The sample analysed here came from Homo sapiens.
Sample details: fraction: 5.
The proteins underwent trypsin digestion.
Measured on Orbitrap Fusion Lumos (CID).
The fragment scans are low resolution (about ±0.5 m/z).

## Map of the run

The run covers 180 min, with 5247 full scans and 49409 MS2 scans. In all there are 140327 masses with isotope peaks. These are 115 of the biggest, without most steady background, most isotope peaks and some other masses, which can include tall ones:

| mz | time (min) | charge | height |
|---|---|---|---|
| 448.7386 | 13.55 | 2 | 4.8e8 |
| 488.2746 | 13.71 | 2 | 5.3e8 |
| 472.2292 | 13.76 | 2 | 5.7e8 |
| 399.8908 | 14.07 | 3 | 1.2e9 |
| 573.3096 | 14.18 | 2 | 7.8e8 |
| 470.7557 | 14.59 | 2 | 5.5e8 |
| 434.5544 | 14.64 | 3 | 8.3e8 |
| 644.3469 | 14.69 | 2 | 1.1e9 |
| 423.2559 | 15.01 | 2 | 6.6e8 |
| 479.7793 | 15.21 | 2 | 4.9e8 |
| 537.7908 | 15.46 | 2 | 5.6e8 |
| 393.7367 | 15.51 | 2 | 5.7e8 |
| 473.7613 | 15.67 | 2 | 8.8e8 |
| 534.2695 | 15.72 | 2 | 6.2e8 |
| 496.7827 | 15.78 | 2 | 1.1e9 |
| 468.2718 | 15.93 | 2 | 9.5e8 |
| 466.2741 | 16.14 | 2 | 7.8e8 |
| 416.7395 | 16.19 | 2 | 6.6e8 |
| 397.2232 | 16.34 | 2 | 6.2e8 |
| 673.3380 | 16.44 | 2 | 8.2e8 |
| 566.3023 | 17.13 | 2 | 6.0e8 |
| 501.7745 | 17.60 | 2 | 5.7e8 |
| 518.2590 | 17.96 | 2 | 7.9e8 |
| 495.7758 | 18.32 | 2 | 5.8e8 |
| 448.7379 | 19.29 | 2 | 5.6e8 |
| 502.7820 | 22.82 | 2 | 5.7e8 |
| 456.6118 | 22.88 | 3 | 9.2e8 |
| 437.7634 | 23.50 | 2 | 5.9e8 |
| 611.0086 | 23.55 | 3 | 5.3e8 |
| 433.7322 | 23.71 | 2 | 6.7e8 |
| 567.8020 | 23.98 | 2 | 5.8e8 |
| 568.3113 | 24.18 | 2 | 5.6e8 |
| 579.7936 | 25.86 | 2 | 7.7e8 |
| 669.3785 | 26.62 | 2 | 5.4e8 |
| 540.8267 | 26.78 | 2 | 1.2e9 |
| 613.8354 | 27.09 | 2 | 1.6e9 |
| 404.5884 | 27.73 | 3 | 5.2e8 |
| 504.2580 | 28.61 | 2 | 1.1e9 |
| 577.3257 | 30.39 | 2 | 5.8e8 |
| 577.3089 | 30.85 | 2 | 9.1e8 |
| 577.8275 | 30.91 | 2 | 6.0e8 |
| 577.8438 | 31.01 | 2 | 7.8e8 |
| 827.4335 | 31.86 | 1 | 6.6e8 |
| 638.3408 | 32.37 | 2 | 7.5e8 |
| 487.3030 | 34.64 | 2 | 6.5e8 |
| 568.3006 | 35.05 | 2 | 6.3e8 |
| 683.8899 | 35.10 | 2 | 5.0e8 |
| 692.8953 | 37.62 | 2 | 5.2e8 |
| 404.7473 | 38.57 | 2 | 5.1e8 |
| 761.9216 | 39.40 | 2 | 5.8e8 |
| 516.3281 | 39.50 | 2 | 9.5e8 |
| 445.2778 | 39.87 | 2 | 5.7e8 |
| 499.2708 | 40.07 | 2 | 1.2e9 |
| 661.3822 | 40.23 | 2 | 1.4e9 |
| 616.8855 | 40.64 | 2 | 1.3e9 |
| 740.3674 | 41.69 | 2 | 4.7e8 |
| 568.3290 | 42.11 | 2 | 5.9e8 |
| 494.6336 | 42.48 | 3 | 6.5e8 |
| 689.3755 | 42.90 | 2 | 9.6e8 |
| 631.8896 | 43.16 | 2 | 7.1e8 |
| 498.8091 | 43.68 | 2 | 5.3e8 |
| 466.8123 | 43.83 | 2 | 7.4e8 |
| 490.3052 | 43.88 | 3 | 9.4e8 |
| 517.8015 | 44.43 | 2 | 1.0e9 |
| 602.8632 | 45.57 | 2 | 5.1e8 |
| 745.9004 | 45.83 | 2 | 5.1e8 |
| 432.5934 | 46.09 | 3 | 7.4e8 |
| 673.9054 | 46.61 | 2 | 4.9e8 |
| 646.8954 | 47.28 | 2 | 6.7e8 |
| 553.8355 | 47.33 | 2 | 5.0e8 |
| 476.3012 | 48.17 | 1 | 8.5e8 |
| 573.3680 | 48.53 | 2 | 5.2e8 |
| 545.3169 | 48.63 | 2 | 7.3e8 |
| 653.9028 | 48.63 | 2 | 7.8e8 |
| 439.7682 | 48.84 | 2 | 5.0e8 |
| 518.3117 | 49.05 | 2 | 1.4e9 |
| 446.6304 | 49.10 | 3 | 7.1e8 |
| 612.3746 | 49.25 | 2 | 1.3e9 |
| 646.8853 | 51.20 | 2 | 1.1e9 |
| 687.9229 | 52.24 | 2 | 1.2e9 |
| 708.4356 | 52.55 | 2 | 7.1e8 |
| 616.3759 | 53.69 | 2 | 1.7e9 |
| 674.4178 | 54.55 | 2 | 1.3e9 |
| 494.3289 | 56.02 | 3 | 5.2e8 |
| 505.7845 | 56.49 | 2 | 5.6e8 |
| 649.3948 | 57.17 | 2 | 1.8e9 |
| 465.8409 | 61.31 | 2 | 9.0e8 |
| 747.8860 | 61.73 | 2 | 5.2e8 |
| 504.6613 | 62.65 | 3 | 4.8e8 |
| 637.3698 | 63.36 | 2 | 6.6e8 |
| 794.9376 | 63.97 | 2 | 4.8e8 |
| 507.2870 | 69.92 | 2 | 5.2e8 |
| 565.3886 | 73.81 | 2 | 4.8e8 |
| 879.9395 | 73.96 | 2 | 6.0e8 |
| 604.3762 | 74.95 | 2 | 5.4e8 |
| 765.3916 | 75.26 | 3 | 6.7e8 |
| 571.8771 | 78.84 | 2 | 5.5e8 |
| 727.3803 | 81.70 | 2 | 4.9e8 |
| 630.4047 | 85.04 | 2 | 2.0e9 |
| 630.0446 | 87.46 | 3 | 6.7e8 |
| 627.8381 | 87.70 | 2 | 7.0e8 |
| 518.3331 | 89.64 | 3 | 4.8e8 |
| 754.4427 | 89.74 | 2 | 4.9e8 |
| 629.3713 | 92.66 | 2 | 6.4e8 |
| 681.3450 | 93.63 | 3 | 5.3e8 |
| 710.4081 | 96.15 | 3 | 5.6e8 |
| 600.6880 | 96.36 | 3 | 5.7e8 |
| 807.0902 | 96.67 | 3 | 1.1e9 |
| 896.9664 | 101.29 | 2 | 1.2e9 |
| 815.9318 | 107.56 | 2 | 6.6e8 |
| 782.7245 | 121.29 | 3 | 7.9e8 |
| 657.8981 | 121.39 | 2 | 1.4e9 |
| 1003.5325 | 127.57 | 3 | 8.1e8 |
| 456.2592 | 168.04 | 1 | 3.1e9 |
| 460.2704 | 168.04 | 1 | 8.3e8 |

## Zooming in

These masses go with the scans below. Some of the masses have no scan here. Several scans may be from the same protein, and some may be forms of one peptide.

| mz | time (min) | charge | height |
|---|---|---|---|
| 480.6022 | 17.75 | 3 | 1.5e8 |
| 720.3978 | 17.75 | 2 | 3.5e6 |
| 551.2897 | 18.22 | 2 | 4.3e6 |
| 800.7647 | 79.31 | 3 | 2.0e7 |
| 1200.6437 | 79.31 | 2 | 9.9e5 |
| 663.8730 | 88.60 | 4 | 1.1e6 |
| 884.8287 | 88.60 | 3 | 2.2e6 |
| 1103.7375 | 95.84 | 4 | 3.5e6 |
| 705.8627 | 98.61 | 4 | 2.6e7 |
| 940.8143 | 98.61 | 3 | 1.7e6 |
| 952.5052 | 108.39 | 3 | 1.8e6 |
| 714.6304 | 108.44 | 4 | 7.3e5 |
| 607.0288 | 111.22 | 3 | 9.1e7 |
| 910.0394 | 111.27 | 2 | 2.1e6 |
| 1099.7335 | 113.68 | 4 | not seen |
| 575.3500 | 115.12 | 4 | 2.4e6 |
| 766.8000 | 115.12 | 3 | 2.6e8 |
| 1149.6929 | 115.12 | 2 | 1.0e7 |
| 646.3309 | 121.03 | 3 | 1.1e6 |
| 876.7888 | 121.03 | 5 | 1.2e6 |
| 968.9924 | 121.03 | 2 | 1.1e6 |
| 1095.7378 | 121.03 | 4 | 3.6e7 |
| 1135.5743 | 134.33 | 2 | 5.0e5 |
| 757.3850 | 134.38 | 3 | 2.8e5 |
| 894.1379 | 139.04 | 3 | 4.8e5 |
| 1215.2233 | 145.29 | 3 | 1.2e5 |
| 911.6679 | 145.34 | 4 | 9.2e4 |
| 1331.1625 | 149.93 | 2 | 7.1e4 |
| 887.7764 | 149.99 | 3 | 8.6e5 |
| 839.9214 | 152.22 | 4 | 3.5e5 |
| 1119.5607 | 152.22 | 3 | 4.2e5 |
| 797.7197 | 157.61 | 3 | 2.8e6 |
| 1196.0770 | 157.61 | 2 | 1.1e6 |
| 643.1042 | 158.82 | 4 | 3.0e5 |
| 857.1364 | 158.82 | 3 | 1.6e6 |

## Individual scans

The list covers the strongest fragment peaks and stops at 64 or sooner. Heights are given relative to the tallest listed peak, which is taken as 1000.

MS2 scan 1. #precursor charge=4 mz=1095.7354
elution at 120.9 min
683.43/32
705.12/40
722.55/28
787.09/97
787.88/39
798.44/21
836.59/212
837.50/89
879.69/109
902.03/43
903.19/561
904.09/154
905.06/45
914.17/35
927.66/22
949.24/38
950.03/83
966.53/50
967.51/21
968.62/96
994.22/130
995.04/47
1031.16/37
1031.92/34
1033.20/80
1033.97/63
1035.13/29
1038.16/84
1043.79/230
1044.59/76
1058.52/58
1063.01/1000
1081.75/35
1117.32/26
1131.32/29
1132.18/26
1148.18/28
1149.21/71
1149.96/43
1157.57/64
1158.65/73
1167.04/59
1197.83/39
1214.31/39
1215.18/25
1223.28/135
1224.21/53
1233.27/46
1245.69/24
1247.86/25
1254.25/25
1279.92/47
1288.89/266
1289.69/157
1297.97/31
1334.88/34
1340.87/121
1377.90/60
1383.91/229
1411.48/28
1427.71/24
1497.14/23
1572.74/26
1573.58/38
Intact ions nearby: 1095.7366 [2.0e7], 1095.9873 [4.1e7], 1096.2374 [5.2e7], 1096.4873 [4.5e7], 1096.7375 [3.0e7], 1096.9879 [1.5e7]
Call: (tmt)-LGLGIDEDDPTADDTSAAVTEEMPPLEGDDDTSRMEEVD - 90%
Fragment ions:
966.53  y8+
903.19  y16++
968.62  y17++ +M
1148.18  y20++ +TEE
1233.27  y22++ +AV
683.43  b5+
798.44  b6+ +D
927.66  b7+ +E
1157.57  b9+ +DD
879.69  b15++
994.22  b18++ +SAA
1043.79  b19++ +V
1158.65  b21++ +TE
1223.28  b22++ +E
1288.89  b23++ +M
967.51  y8+ 13C

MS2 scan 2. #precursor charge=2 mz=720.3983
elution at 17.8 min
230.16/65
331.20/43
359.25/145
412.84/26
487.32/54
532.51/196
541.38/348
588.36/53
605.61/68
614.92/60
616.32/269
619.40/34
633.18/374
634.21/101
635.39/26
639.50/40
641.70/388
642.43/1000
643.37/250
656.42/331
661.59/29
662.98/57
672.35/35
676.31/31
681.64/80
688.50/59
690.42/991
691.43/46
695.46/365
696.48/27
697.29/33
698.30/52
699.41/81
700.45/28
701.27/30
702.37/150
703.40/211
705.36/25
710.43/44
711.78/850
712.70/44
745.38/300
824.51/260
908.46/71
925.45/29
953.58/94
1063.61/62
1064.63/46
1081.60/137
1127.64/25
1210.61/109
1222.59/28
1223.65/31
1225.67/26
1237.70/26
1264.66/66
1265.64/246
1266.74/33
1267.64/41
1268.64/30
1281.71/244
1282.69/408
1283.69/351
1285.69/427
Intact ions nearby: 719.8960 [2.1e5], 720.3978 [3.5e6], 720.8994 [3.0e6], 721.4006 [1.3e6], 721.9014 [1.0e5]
Call: (tmt)-EQEEYK(tmt)R - 98%
Fragment ions:
695.46  y3+ +YK(tmt)R
824.51  y4+ +E
412.84  y4++
953.58  y5+ +E
1081.60  y6+ +Q
541.38  y6++
359.25  b1+ +(tmt)-E
487.32  b2+ +Q
616.32  b3+ +E
745.38  b4+ +E
908.46  b5+ +Y
1265.64  b6+ +K(tmt)
1063.61  y6-H2O+
331.20  a1+
588.36  a3+
1237.70  a6+
532.51  y2+ or y6-H2O++
711.78  p-H2O++
696.48  y3+ 13C
1266.74  b6+ 13C

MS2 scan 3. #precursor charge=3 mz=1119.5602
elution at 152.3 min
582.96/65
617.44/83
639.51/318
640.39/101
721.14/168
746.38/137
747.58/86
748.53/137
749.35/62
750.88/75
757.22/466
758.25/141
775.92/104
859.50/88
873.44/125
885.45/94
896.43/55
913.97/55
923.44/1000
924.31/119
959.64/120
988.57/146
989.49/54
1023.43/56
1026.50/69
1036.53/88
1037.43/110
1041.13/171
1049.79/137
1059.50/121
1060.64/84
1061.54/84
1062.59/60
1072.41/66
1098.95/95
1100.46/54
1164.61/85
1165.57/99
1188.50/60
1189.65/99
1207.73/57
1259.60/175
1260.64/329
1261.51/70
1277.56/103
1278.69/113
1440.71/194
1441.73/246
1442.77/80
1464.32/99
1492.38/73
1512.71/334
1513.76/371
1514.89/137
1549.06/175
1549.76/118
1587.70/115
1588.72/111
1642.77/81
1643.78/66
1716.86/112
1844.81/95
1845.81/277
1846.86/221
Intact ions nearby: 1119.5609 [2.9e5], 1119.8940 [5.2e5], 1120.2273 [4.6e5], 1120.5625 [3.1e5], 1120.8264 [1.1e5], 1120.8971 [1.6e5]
Call: (tmt)-ANPVFDYQLYFQEPGVAEAELEQNLSR - 99%
Fragment ions:
617.44  y5+
746.38  y6+ +E
859.50  y7+ +L
988.57  y8+ +E
1059.50  y9+ +A
1188.50  y10+ +E
1259.60  y11+ +A
1512.71  y14+ +PGV
757.22  y14++
885.45  y16++ +QE
873.44  b6+
1036.53  b7+ +Y
1164.61  b8+ +Q
582.96  b8++
1277.56  b9+ +L
639.51  b9++
1440.71  b10+ +Y
1587.70  b11+ +F
1844.81  b13+ +QE
923.44  b13++
1049.79  b16++ +PGV
1260.64  b9-NH3+
913.97  b13-H2O++
989.49  y8+ 13C
1060.64  y9+ 13C
1261.51  b9-NH3+ 13C
1513.76  y14+ 13C
1588.72  b11+ 13C

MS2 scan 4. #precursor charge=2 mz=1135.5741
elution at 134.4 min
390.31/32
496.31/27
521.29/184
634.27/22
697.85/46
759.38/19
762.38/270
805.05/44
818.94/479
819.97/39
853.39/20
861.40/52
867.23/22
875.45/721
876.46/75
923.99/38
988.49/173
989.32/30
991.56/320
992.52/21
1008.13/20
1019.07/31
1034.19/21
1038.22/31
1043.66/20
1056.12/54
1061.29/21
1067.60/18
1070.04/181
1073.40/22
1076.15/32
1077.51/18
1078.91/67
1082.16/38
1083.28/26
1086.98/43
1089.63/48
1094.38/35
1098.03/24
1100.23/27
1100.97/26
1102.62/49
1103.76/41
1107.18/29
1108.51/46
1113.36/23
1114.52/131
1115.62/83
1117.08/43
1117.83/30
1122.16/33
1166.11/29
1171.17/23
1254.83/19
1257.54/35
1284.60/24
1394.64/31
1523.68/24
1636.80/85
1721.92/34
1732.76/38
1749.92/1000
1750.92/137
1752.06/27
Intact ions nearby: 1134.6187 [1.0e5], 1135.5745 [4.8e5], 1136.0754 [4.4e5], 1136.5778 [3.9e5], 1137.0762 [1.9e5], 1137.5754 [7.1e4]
Call: (tmt)-RVFIMDNC(cam)EELIPEYL - 99%
Fragment ions:
521.29  y4+
634.27  y5+ +I
991.56  b6+
1523.68  b10+
762.38  b10++
1636.80  b11+ +L
818.94  b11++
1749.92  b12+ +I
875.45  b12++
988.49  b14++ +PE
1070.04  b15++ +Y
1732.76  b12-NH3+
1077.51  a7+
1721.92  a12+
992.52  b6+ 13C
1750.92  b12+ 13C

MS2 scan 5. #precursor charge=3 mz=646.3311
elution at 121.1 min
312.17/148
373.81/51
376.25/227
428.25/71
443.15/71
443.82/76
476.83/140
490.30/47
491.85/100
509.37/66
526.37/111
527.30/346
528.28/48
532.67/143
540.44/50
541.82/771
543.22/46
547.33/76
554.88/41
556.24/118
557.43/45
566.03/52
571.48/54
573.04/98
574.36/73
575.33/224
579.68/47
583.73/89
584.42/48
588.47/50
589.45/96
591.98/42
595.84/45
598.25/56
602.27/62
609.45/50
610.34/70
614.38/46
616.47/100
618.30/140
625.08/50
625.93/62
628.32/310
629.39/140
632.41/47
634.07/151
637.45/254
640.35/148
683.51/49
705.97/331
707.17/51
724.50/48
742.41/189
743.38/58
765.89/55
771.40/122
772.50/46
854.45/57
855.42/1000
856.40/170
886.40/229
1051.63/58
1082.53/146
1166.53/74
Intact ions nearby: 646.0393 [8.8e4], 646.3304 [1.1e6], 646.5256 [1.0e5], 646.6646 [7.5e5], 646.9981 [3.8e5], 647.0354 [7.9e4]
Call: (tmt)-YGYEIPVDMLC(triox)K(tmt) - 90%
Fragment ions:
376.25  y1+ +K(tmt)
527.30  y2+ +C(triox)
640.35  y3+ +L
771.40  y4+ +M
886.40  y5+ +D
443.82  y5++
1082.53  y7+ +PV
541.82  y7++
598.25  y8++ +I
742.41  b4+
855.42  b5+ +I
476.83  b6++ +P
1051.63  b7+ +V
526.37  b7++
1166.53  b8+ +D
583.73  b8++
705.97  b10++ +ML
589.45  y8-H2O++
528.28  y2+ 13C
743.38  b4+ 13C
856.40  b5+ 13C

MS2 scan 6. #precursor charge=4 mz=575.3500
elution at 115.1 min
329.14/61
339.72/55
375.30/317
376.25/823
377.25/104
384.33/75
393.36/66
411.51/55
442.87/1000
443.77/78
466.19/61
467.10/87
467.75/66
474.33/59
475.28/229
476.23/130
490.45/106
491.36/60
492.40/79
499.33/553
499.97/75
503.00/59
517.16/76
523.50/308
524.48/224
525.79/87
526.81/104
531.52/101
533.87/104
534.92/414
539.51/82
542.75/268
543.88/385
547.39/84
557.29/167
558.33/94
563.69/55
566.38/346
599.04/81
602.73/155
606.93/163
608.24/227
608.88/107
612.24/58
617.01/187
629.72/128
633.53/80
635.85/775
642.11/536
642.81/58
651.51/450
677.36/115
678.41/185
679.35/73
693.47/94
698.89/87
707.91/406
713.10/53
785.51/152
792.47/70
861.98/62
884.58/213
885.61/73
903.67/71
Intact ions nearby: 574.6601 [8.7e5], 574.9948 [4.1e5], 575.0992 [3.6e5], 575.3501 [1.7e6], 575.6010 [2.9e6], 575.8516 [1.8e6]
Call: (tmt)-LQVTNVLSQPLTQATVK(tmt) - 90%
Fragment ions:
376.25  y1+ +K(tmt)
475.28  y2+ +V
543.88  y8++
608.24  y9++ +Q
651.51  y10++ +S
707.91  y11++ +L
785.51  b5+
884.58  b6+ +V
542.75  b8++ +LS
606.93  b9++ +Q
861.98  b14++
533.87  b8-H2O++
377.25  y1+ 13C
885.61  b6+ 13C

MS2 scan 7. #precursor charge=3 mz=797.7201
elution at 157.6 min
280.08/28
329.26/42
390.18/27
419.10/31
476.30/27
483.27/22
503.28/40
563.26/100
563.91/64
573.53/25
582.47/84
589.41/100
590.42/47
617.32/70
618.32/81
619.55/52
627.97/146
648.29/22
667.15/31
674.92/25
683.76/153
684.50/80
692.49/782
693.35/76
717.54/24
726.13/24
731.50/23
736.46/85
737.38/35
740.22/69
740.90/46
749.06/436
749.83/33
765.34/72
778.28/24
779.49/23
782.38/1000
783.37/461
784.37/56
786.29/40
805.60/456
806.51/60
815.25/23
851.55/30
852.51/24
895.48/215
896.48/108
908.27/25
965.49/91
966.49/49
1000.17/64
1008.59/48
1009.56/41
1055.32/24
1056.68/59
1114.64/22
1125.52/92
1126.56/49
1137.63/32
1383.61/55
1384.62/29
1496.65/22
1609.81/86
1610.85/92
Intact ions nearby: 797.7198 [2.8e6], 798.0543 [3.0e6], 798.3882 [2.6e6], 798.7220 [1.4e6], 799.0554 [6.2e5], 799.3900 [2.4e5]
Call: (tmt)-VFIM(ox)DNC(cam)EELIPEYLNF - 99%
Fragment ions:
280.08  y2+ +NF
782.38  y6+
895.48  y7+ +I
1008.59  y8+ +L
1137.63  y9+ +E
329.26  b1+ +(tmt)-V
476.30  b2+ +F
589.41  b3+ +I
736.46  b4+ +M(ox)
851.55  b5+ +D
965.49  b6+ +N
1125.52  b7+ +C(cam)
563.26  b7++
627.97  b8++ +E
1383.61  b9+ +E
692.49  b9++
1496.65  b10+ +L
749.06  b10++
1609.81  b11+ +I
805.60  b11++
1000.17  b14++ +PEY
1056.68  b15++ +L
765.34  y6-NH3+
683.76  b9-H2O++ or b9-NH3++
590.42  b3+ 13C
737.38  b4+ 13C
783.37  y6+ 13C
896.48  y7+ 13C
966.49  b6+ 13C
1126.56  b7+ 13C
1384.62  b9+ 13C
1610.85  b11+ 13C

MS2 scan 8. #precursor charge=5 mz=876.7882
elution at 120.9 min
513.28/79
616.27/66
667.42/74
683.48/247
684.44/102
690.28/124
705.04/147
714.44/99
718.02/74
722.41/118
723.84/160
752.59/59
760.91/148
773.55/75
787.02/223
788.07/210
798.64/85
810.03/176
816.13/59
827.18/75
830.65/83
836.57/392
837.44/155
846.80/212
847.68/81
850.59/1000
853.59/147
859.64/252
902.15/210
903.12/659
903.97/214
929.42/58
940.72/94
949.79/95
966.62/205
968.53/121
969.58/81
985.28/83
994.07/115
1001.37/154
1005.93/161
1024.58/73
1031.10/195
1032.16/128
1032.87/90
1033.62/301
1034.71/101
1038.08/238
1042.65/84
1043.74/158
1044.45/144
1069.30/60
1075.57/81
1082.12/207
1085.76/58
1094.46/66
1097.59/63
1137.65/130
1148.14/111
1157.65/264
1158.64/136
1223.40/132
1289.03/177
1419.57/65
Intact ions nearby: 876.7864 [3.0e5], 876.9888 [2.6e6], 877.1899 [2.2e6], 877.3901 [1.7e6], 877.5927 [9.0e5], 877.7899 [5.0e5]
The same neutral mass as scan 1, at another charge and at about the same time. Shared peaks include scan 1's b9+, b19++, b22++, b23++, y8+, y16++, y17++ and y20++.
Call: (tmt)-LGLGIDEDDPTADDTSAAVTEEMPPLEGDDDTSRMEEVD - 90%
Fragment ions:
966.62  y8+
903.12  y16++
968.53  y17++ +M
1097.59  y19++ +EE
1148.14  y20++ +T
513.28  b3+ +(tmt)-LGL
683.48  b5+ +GI
798.64  b6+ +D
1042.65  b8+ +ED
1157.65  b9+ +D
1043.74  b19++
1094.46  b20++ +T
1223.40  b22++ +EE
1289.03  b23++ +M
1024.58  b8-H2O+
684.44  b5+ 13C

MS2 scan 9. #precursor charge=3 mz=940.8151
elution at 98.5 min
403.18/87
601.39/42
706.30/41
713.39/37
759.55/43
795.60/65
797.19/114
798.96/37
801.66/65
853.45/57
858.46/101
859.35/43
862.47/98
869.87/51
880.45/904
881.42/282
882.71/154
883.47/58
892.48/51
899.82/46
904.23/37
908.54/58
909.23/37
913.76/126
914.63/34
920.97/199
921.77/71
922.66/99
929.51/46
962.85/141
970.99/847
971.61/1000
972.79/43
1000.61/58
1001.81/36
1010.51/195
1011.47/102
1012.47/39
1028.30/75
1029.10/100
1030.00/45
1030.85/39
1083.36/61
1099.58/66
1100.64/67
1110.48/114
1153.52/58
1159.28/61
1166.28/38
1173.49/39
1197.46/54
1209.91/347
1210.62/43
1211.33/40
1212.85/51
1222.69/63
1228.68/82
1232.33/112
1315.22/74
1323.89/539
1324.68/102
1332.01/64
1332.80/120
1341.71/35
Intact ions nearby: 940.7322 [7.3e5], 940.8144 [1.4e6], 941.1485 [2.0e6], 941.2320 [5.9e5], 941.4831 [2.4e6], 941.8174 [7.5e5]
Call: (tmt)-EIEQEAAVELSQLRDPQHDLDR - 99%
Fragment ions:
403.18  y3+ +LDR
880.45  y7+
797.19  y13++
1110.48  y19++
601.39  b3+ +(tmt)-EIE
858.46  b5+ +QE
929.51  b6+ +A
1000.61  b7+ +A
1099.58  b8+ +V
1228.68  b9+ +E
1341.71  b10+ +L
913.76  b14++
970.99  b15++ +D
1209.91  b19++
1323.89  b21++ +LD
862.47  y7-H2O+
1210.62  b9-H2O+
1010.51  b16-H2O++
859.35  b5+ 13C
881.42  y7+ 13C

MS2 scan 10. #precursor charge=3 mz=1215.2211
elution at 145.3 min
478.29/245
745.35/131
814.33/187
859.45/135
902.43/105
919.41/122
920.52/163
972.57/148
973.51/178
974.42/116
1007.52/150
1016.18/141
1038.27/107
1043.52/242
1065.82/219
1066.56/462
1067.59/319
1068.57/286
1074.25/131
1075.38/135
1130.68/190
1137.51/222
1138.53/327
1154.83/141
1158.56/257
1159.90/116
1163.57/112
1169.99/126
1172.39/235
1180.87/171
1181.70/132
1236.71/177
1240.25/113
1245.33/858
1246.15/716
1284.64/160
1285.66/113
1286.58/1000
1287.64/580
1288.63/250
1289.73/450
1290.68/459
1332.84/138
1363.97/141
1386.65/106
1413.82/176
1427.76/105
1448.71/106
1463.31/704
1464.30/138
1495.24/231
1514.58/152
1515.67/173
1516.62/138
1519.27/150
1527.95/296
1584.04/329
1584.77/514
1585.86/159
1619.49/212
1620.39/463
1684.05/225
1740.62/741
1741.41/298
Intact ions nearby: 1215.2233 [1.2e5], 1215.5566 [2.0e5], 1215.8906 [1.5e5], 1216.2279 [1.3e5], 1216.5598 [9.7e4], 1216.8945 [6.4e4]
Call: (tmt)-PEETQTQDQPMEEEEVETFAFQAEIAQLM(ox) - 90%
Fragment ions:
478.29  y4+
919.41  y8+
1066.56  y9+ +F
1137.51  y10+ +A
1284.64  y11+ +F
814.33  b5+
1043.52  b7+ +TQ
1158.56  b8+ +D
1286.58  b9+ +Q
1016.18  b15++
1065.82  b16++ +V
1180.87  b18++ +ET
1289.73  b20++ +FA
1584.04  b25++
1619.49  b26++ +A
902.43  y8-NH3+
1245.33  b19-H2O++
1514.58  y13+ or b11+
1067.59  y9+ 13C
1285.66  y11+ 13C
1287.64  b9+ 13C

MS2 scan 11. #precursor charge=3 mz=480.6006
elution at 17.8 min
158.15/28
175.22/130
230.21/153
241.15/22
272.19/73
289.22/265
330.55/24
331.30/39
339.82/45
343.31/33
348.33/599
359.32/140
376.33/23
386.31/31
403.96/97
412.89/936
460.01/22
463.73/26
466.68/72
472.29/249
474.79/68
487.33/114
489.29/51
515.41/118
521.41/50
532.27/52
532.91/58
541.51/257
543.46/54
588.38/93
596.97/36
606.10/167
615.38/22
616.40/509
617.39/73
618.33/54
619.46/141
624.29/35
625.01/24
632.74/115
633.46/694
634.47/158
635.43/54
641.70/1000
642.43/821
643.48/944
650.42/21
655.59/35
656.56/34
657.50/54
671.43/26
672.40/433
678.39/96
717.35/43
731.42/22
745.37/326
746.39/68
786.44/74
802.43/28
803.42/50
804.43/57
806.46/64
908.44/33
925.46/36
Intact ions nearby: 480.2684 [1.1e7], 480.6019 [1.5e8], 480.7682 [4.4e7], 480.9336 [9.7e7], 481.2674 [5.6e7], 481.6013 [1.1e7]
The same neutral mass as scan 2, at another charge and at about the same time. Recurring here: scan 2's b1+, b2+, b3+, b4+, b5+, y4++ and y6++.
Call: (tmt)-EQEEYK(tmt)R - 95%
Fragment ions:
175.22  y1+ +R
348.33  y3++ +YK(tmt)
412.89  y4++ +E
541.51  y6++ +QE
359.32  b1+ +(tmt)-E
487.33  b2+ +Q
616.40  b3+ +E
745.37  b4+ +E
908.44  b5+ +Y
633.46  b6++ +K(tmt)
158.15  y1-NH3+
515.41  y2-NH3+
678.39  y3-NH3+
403.96  y4-H2O++
331.30  a1+
588.38  a3+
617.39  b3+ 13C
746.39  b4+ 13C

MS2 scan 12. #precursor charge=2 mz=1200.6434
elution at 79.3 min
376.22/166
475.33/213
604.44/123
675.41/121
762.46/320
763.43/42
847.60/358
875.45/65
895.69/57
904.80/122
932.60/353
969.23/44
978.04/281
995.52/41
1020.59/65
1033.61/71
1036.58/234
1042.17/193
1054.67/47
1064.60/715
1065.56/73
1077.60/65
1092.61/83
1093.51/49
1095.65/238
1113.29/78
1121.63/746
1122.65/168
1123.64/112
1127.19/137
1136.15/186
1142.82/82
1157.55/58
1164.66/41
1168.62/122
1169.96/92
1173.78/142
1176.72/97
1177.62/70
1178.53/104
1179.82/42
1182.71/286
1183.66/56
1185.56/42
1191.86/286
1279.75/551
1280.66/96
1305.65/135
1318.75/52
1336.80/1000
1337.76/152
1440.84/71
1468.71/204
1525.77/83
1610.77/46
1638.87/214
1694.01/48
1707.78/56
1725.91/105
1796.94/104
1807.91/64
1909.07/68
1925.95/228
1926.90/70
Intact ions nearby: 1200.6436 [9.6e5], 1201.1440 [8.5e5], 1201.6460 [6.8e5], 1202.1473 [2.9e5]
Call: (ac)-SSTQFNK(tmt)GPSYGLSAEVK(tmt) - 99%
Fragment ions:
376.22  y1+ +K(tmt)
475.33  y2+ +V
604.44  y3+ +E
675.41  y4+ +A
762.46  y5+ +S
875.45  y6+ +L
932.60  y7+ +G
1095.65  y8+ +Y
1182.71  y9+ +S
1279.75  y10+ +P
1336.80  y11+ +G
1694.01  y12+ +K(tmt)
847.60  y12++
904.80  y13++ +N
978.04  y14++ +F
1042.17  y15++ +Q
1092.61  y16++ +T
1136.15  y17++ +S
1064.60  b7+
1121.63  b8+ +G
1305.65  b10+ +PS
1468.71  b11+ +Y
1525.77  b12+ +G
1638.87  b13+ +L
1725.91  b14+ +S
1796.94  b15+ +A
1925.95  b16+ +E
1077.60  y8-H2O+
1164.66  y9-H2O+
1318.75  y11-H2O+
895.69  y13-H2O++
969.23  y14-H2O++
1127.19  y17-H2O++
1707.78  b14-H2O+
1909.07  b16-NH3+
1036.58  a7+
1440.84  a11+
1610.77  a13+
1191.86  p-H2O++
763.43  y5+ 13C
1065.56  b7+ 13C
1122.65  b8+ 13C
1183.66  y9+ 13C
1280.66  y10+ 13C
1337.76  y11+ 13C
1926.90  b16+ 13C

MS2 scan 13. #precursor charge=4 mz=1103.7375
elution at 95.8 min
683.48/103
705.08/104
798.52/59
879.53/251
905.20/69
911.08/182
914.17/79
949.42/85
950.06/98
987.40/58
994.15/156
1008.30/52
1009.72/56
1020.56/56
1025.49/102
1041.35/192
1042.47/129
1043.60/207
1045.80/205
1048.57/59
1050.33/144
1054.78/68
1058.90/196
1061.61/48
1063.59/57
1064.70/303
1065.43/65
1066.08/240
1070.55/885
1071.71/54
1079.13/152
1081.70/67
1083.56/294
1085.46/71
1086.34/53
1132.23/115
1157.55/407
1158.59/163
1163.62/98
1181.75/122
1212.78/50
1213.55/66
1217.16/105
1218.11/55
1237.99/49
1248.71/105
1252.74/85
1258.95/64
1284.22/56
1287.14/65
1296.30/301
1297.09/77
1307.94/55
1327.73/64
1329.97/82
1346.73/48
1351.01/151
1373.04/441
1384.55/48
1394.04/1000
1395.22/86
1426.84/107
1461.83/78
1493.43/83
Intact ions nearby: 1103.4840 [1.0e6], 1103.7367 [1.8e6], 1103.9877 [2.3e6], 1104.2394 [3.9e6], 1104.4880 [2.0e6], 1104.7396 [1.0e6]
Compared with scan 1, the neutral mass is about 32.01 Da heavier. The peaks in common include that scan's b5+, b6+, b9+, b18++ and b19++.
Call: (tmt)-LGLGIDEDDPTADDTSAAVTEEM(ox)PPLEGDDDTSRM(ox)EEVD - 90%
Fragment ions:
1384.55  y12+
911.08  y16++
1213.55  y21++
1493.43  y27++
683.48  b5+
798.52  b6+ +D
1157.55  b9+ +EDD
1426.84  b12+ +PTA
994.15  b18++
1043.60  b19++ +V
1296.30  b23++
1394.04  b25++ +PP

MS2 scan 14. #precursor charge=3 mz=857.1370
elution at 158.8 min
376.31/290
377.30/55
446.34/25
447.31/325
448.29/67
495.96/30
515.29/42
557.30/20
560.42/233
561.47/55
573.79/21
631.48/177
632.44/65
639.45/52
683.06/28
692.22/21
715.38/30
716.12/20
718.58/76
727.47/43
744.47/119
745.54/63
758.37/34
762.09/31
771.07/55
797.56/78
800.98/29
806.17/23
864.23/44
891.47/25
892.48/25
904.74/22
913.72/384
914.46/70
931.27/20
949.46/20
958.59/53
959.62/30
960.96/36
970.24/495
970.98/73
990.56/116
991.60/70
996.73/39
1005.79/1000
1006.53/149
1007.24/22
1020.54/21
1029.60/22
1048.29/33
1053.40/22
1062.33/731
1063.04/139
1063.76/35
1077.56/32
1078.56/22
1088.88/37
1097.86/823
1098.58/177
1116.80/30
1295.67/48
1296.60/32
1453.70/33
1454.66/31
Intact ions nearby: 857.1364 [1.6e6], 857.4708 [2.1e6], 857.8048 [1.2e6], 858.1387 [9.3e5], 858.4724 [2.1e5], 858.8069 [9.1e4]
Call: (tmt)-N(deam)AVTQFVSSMSASADVLALAK(tmt) - 90%; alternatively (tmt)-NAVTQ(deam)FVSSMSASADVLALAK(tmt) - 5%
The fragments leave the site open.
Fragment ions (best match):
376.31  y1+ +K(tmt)
447.31  y2+ +A
560.42  y3+ +L
631.48  y4+ +A
958.59  y7+ +DVL
1029.60  y8+ +A
1116.80  y9+ +S
515.29  b3+ +(tmt)-N(deam)AV
891.47  b6+ +TQF
990.56  b7+ +V
1295.67  b10+ +SSM
1453.70  b12+ +SA
771.07  b13++ +S
970.24  b17++
1005.79  b18++ +A
1062.33  b19++ +L
1097.86  b20++ +A
1098.58  y9-H2O+
960.96  b17-H2O++
744.47  b5+ or y5+
913.72  y16++ or b16++
377.30  y1+ 13C
448.29  y2+ 13C
561.47  y3+ 13C
632.44  y4+ 13C
959.62  y7+ 13C
991.60  b7+ 13C
1296.60  b10+ 13C
1454.66  b12+ 13C

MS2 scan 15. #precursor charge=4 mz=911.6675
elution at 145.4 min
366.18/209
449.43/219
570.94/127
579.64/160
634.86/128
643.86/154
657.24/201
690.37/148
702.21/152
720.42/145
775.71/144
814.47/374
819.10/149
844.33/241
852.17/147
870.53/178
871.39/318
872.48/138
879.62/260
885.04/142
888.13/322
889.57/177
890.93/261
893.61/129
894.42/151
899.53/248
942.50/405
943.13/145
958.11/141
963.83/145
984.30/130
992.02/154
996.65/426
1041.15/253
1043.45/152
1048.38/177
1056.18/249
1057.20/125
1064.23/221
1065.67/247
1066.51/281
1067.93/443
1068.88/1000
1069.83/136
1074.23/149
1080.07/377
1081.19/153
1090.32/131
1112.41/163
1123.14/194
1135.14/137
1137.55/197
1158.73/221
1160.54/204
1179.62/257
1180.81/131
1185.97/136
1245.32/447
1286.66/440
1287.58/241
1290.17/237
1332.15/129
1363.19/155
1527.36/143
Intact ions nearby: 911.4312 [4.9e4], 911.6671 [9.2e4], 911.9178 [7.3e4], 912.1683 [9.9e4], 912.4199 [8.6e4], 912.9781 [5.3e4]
Same neutral mass as scan 10, at another charge and at about the same time. The peaks in common include that scan's b5+, b7+, b8+, b9+, b16++, y9+ and y10+.
Call: (tmt)-PEETQTQDQPMEEEEVETFAFQAEIAQLM(ox) - 85%
Fragment ions:
720.42  y6+
1066.51  y9+ +FQA
1137.55  y10+ +A
814.47  b5+
1043.45  b7+ +TQ
1158.73  b8+ +D
1286.66  b9+ +Q
1065.67  b16++
1363.19  b21++
1527.36  b24++ +QAE
942.50  b14-H2O++
1245.32  b19-H2O++
1287.58  b9+ 13C

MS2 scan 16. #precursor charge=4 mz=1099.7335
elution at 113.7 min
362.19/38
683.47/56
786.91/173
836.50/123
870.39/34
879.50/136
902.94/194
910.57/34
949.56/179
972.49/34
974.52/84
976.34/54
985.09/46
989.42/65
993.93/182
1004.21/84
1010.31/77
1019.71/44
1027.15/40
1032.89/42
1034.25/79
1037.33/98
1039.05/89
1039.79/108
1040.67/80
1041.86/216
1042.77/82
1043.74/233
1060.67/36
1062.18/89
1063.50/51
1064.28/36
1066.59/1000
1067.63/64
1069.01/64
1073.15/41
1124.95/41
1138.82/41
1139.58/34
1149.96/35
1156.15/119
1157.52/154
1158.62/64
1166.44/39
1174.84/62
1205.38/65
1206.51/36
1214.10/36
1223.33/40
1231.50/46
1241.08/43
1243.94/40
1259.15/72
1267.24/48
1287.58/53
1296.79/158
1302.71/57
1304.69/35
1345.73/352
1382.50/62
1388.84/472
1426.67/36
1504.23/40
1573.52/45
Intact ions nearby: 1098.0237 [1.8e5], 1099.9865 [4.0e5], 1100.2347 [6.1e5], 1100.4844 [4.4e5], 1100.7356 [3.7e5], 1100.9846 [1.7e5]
Against scan 13, the neutral mass is about 16.02 Da lighter. Recurring here: scan 13's b5+, b9+, b12+, b18++, b19++ and b23++. Shifted by that mass, divided by the ion's charge: scan 13's y16++ to 902.94.
Call: (tmt)-LGLGIDEDDPTADDTSAAVTEEM(ox)PPLEGDDDTSRMEEVD - 90%
Fragment ions:
362.19  y3+ +EVD
902.94  y16++
1156.15  y20++
1241.08  y22++ +AV
683.47  b5+
1157.52  b9+
1426.67  b12+ +PTA
879.50  b15++ +DDT
993.93  b18++ +SAA
1043.74  b19++ +V
1223.33  b22++ +TEE
1296.79  b23++ +M(ox)
1388.84  b37+++
1063.50  y9-H2O+
1214.10  b22-H2O++
1287.58  b23-H2O++

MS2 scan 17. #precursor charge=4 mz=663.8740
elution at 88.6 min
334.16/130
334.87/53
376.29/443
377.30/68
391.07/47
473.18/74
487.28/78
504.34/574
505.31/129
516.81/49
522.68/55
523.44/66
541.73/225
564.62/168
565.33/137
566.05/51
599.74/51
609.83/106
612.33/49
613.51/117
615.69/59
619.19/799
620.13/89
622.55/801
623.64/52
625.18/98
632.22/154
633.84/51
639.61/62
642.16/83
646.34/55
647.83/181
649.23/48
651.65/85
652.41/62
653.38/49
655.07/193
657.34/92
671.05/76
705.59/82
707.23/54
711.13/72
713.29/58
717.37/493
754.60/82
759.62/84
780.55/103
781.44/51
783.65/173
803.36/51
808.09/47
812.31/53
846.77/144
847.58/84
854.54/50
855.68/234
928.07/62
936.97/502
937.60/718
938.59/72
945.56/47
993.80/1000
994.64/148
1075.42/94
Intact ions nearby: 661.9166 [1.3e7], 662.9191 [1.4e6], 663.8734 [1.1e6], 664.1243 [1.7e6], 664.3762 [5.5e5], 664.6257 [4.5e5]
Call: (tmt)-AGWLDK(tmt)NPPQGSYIYQK(tmt) - 99%
Fragment ions:
376.29  y1+ +K(tmt)
504.34  y2+ +Q
334.16  y3++ +Y
780.55  y4+ +I
705.59  y10++
657.34  b4+
565.33  b6++ +DK(tmt)
622.55  b7++ +N
671.05  b8++ +P
783.65  b10++ +PQ
855.68  b12++ +GS
936.97  b13++ +Y
993.80  b14++ +I
1075.42  b15++ +Y
487.28  y2-NH3+
647.83  y9-H2O++
846.77  b12-H2O++
377.30  y1+ 13C
505.31  y2+ 13C
781.44  y4+ 13C

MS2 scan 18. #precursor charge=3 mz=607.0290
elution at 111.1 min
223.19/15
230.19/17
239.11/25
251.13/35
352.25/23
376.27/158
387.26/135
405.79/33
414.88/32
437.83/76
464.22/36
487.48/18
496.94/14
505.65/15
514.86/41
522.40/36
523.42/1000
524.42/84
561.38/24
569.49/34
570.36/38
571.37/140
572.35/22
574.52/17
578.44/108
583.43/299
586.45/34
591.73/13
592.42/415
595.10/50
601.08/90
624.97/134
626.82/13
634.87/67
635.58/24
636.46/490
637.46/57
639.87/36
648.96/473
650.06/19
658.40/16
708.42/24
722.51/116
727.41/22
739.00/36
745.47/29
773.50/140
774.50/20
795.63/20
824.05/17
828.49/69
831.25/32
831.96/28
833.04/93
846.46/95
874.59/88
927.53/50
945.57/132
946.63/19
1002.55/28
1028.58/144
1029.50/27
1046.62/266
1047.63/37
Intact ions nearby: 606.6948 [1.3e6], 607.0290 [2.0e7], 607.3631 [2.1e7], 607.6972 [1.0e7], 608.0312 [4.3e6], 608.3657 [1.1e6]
Call: (tmt)-LLDSSTVTHLFK(tmt) - 99%
Fragment ions:
376.27  y1+ +K(tmt)
523.42  y2+ +F
636.46  y3+ +L
773.50  y4+ +H
387.26  y4++
874.59  y5+ +T
437.83  y5++
624.97  y9++
739.00  y11++ +LD
571.37  b3+ +(tmt)-LLD
658.40  b4+ +S
745.47  b5+ +S
846.46  b6+ +T
945.57  b7+ +V
1046.62  b8+ +T
592.42  b9++ +H
648.96  b10++ +L
722.51  b11++ +F
727.41  b5-H2O+
828.49  b6-H2O+
414.88  b6-H2O++
927.53  b7-H2O+
1028.58  b8-H2O+
514.86  b8-H2O++
583.43  b9-H2O++
639.87  b10-H2O++
601.08  p-H2O+++
524.42  y2+ 13C
637.46  y3+ 13C
774.50  y4+ 13C
946.63  b7+ 13C
1029.50  b8-H2O+ 13C
1047.63  b8+ 13C

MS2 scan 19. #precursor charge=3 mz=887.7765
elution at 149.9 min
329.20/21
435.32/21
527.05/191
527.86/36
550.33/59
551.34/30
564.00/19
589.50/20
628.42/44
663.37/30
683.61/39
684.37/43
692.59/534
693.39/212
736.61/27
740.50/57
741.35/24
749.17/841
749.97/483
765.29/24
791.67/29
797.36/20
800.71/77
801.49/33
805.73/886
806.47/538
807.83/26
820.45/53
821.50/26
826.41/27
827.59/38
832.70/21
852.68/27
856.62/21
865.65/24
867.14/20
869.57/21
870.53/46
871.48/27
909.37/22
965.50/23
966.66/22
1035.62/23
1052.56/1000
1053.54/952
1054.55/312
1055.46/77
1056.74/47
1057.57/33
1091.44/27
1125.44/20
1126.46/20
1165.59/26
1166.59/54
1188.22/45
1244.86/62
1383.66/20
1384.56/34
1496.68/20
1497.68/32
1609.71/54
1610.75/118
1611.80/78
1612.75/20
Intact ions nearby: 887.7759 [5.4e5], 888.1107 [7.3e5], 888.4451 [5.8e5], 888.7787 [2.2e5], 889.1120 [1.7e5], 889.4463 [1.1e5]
Compared with scan 7, this peptide measures about 270.17 Da heavier. Shared peaks include scan 7's b7+, b9+, b9++, b10+, b10++, b11+, b11++ and b15++. Moved by the same mass: that scan's y2+ to 550.33 (y4+ here), y6+ to 1052.56 (y8+ here), y7+ to 1165.59 (y9+ here).
Call: (tmt)-VFIM(ox)DNC(cam)EELIPEYLN(deam)FIR - 98%
Fragment ions:
435.32  y3+ +FIR
550.33  y4+ +N(deam)
663.37  y5+ +L
826.41  y6+ +Y
1052.56  y8+ +PE
527.05  y8++
1165.59  y9+ +I
329.20  b1+ +(tmt)-V
589.50  b3+ +FI
736.61  b4+ +M(ox)
965.50  b6+ +DN
1125.44  b7+ +C(cam)
1383.66  b9+ +EE
692.59  b9++
1496.68  b10+ +L
749.17  b10++
1609.71  b11+ +I
805.73  b11++
1056.74  b15++
1035.62  y8-NH3+

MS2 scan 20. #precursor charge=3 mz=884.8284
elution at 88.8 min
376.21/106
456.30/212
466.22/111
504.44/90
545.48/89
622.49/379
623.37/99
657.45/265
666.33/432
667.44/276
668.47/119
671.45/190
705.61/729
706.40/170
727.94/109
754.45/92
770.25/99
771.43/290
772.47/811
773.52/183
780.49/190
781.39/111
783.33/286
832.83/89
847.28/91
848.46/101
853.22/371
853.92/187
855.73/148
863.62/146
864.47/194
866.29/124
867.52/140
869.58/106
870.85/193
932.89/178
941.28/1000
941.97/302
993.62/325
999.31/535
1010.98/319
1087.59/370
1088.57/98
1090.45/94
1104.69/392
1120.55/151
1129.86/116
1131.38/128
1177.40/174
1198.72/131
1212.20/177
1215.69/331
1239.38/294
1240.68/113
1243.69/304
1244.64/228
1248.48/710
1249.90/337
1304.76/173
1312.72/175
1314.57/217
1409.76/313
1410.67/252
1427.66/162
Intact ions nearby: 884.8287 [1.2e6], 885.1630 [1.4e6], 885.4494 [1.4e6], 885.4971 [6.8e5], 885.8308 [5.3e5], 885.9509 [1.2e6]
Same neutral mass as scan 17, in a different charge state and at about the same time. Recurring here: that scan's b7++, b10++, b12++, b14++, y1+, y2+, y4+ and y10++.
Call: (tmt)-AGWLDK(tmt)NPPQGSYIYQK(tmt) - 99%
Fragment ions:
376.21  y1+ +K(tmt)
504.44  y2+ +Q
667.44  y3+ +Y
780.49  y4+ +I
1087.59  y7+ +GSY
1215.69  y8+ +Q
1312.72  y9+ +P
1409.76  y10+ +P
705.61  y10++
941.28  y12++ +K(tmt)N
666.33  y13+++ +D
657.45  b4+
772.47  b5+ +D
1243.69  b7+ +K(tmt)N
622.49  b7++
783.33  b10++ +PPQ
855.73  b12++ +GS
993.62  b14++ +YI
754.45  b5-H2O+
668.47  y3+ 13C
773.52  b5+ 13C
781.39  y4+ 13C
1088.57  y7+ 13C
1244.64  b7+ 13C
1410.67  y10+ 13C

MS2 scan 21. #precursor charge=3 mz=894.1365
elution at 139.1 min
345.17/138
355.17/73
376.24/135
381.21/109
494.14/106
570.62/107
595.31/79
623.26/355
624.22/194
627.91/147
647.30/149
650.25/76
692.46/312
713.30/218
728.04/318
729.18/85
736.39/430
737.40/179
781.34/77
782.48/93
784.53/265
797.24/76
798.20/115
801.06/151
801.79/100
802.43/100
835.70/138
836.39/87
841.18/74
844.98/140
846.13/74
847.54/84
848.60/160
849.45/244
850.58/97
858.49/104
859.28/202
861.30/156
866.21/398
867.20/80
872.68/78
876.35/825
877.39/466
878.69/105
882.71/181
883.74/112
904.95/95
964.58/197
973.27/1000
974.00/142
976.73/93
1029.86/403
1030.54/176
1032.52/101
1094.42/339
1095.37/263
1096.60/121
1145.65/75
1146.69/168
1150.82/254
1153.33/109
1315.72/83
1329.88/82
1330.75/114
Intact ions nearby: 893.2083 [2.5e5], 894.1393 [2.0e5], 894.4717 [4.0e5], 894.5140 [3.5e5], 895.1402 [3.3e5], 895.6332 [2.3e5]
Call: (tmt)-C(triox)LELFTELAEDK(tmt)ENYK(tmt) - 90%
Fragment ions:
376.24  y1+ +K(tmt)
782.48  y4+ +ENY
570.62  y5++ +K(tmt)
627.91  y6++ +D
692.46  y7++ +E
728.04  y8++ +A
784.53  y9++ +L
849.45  y10++ +E
973.27  y12++ +FT
1029.86  y13++ +L
1094.42  y14++ +E
1150.82  y15++ +L
381.21  b1+ +(tmt)-C(triox)
494.14  b2+ +L
623.26  b3+ +E
736.39  b4+ +L
1153.33  b15++
595.31  a3+
624.22  b3+ 13C
737.40  b4+ 13C

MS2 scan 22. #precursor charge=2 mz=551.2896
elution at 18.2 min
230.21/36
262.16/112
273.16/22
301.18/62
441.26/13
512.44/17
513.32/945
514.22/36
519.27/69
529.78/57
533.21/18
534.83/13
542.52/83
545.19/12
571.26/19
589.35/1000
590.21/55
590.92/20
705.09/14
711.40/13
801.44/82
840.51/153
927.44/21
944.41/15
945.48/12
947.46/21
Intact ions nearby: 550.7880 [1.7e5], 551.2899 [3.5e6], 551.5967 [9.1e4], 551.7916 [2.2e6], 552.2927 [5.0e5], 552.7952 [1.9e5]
Call: (tmt)-APDPTESR - 99%
Fragment ions:
262.16  y2+ +SR
589.35  y5+ +PTE
801.44  y7+ +PD
301.18  b1+ +(tmt)-A
513.32  b3+ +PD
711.40  b5+ +PT
840.51  b6+ +E
927.44  b7+ +S
571.26  y5-H2O+
273.16  a1+
542.52  p-H2O++
514.22  b3+ 13C
590.21  y5+ 13C

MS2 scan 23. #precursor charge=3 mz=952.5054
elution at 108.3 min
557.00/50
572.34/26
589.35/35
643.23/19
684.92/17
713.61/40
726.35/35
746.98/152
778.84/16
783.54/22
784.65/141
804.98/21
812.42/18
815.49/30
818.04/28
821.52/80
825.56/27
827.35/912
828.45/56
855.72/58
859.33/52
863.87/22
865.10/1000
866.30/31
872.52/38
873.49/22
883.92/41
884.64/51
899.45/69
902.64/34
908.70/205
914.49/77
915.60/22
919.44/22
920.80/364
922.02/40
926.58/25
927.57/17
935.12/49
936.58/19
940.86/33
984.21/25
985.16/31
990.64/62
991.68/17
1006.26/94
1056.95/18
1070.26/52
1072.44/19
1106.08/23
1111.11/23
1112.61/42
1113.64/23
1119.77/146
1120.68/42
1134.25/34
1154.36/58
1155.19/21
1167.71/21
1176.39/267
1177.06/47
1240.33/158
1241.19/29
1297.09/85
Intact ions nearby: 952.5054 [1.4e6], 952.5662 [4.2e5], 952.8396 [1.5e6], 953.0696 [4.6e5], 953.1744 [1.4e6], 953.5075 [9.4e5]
Call: (tmt)-LMDHVGTEPSIK(tmt)EDQVIQLMN - 99%
Fragment ions:
872.52  y13++
1134.25  y18++
589.35  b3+ +(tmt)-LMD
726.35  b4+ +H
825.56  b5+ +V
1112.61  b8+ +GTE
1006.26  b14++
1070.26  b15++ +Q
1119.77  b16++ +V
746.98  b16+++
1176.39  b17++ +I
784.65  b17+++
1240.33  b18++ +Q
1297.09  b19++ +L
865.10  b19+++
908.70  b20+++ +M
827.35  b18+++ or y7-H2O+
1113.64  b8+ 13C

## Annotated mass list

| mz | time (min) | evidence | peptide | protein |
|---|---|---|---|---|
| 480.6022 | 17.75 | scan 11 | (tmt)-EQEEYK(tmt)R | MAP4K4 (or a close relative) |
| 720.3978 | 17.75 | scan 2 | (tmt)-EQEEYK(tmt)R | MAP4K4 (or a close relative) |
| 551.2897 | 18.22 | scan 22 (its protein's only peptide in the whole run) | (tmt)-APDPTESR | FAM222B (rests on one peptide) |
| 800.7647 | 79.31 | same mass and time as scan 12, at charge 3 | (ac)-SSTQFNK(tmt)GPSYGLSAEVK(tmt) | CNN2 |
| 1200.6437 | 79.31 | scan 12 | (ac)-SSTQFNK(tmt)GPSYGLSAEVK(tmt) | CNN2 |
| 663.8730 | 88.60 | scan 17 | (tmt)-AGWLDK(tmt)NPPQGSYIYQK(tmt) | ARAP1 |
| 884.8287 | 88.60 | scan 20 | (tmt)-AGWLDK(tmt)NPPQGSYIYQK(tmt) | ARAP1 |
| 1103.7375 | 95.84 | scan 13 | (tmt)-LGLGIDEDDPTADDTSAAVTEEM(ox)PPLEGDDDTSRM(ox)EEVD | HSP90AA1 |
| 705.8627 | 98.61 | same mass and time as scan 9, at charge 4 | (tmt)-EIEQEAAVELSQLRDPQHDLDR | UQCRFS1 |
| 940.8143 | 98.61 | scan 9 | (tmt)-EIEQEAAVELSQLRDPQHDLDR | UQCRFS1 |
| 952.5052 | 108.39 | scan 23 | (tmt)-LMDHVGTEPSIK(tmt)EDQVIQLMN | RPN2 |
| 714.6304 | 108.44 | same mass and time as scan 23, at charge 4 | (tmt)-LMDHVGTEPSIK(tmt)EDQVIQLMN | RPN2 |
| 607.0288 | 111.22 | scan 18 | (tmt)-LLDSSTVTHLFK(tmt) | PSMA6 |
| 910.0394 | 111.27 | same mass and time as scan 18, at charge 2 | (tmt)-LLDSSTVTHLFK(tmt) | PSMA6 |
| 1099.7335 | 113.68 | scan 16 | (tmt)-LGLGIDEDDPTADDTSAAVTEEM(ox)PPLEGDDDTSRMEEVD | HSP90AA1 |
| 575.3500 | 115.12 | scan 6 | (tmt)-LQVTNVLSQPLTQATVK(tmt) | RPN2 |
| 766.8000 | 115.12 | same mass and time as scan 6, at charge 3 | (tmt)-LQVTNVLSQPLTQATVK(tmt) | RPN2 |
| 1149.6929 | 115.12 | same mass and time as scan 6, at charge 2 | (tmt)-LQVTNVLSQPLTQATVK(tmt) | RPN2 |
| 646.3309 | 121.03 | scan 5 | (tmt)-YGYEIPVDMLC(triox)K(tmt) | PSMA6 |
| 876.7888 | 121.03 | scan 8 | (tmt)-LGLGIDEDDPTADDTSAAVTEEMPPLEGDDDTSRMEEVD | HSP90AA1 |
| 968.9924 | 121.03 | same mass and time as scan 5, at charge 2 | (tmt)-YGYEIPVDMLC(triox)K(tmt) | PSMA6 |
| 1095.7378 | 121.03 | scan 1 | (tmt)-LGLGIDEDDPTADDTSAAVTEEMPPLEGDDDTSRMEEVD | HSP90AA1 |
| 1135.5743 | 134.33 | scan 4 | (tmt)-RVFIMDNC(cam)EELIPEYL | HSP90AA1 |
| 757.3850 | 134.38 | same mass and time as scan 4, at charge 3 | (tmt)-RVFIMDNC(cam)EELIPEYL | HSP90AA1 |
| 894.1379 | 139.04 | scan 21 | (tmt)-C(triox)LELFTELAEDK(tmt)ENYK(tmt) | HSP90AA1 |
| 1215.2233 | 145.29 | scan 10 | (tmt)-PEETQTQDQPMEEEEVETFAFQAEIAQLM(ox) | HSP90AA1 (or a close relative) |
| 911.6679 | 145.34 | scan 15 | (tmt)-PEETQTQDQPMEEEEVETFAFQAEIAQLM(ox) | HSP90AA1 (or a close relative) |
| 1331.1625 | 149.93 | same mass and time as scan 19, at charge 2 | (tmt)-VFIM(ox)DNC(cam)EELIPEYLN(deam)FIR | HSP90AA1 |
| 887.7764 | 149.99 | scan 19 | (tmt)-VFIM(ox)DNC(cam)EELIPEYLN(deam)FIR | HSP90AA1 |
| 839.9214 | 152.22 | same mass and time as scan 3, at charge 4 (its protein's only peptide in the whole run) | (tmt)-ANPVFDYQLYFQEPGVAEAELEQNLSR | EPHX2 (rests on one peptide) |
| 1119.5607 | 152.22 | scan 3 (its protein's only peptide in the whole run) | (tmt)-ANPVFDYQLYFQEPGVAEAELEQNLSR | EPHX2 (rests on one peptide) |
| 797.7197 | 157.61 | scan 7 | (tmt)-VFIM(ox)DNC(cam)EELIPEYLNF | HSP90AA1 |
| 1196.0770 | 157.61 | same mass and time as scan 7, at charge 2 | (tmt)-VFIM(ox)DNC(cam)EELIPEYLNF | HSP90AA1 |
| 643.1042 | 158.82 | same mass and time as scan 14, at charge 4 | (tmt)-N(deam)AVTQFVSSMSASADVLALAK(tmt) (site uncertain) | UQCRFS1 (or a close relative) |
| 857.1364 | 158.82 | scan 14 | (tmt)-N(deam)AVTQFVSSMSASADVLALAK(tmt) (site uncertain) | UQCRFS1 (or a close relative) |

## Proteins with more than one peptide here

- Scans 1, 4, 7, 8, 10, 13, 15, 16, 19 and 21: 6 peptides of Heat shock protein HSP 90-alpha (HSP90AA1, P07900). These scans cover residues 2-30, 367-386, 420-435 and 694-732 of its 732 residues. 1 of the peptides could also come from a close relative.
- Scans 5 and 18: 2 peptides of Proteasome subunit alpha type-6 (PSMA6, P60900). These scans cover residues 60-71 and 105-116 of its 246 residues.
- Scans 6 and 23: 2 peptides of Dolichyl-diphosphooligosaccharide--protein glycosyltransferase subunit 2 (RPN2, P04844). These scans cover residues 218-238 and 290-306 of its 631 residues.
- Scans 9 and 14: 2 peptides of Cytochrome b-c1 complex subunit Rieske, mitochondrial (UQCRFS1, P47985). These scans cover residues 131-151 and 183-204 of its 274 residues. 1 of the peptides could also come from a close relative.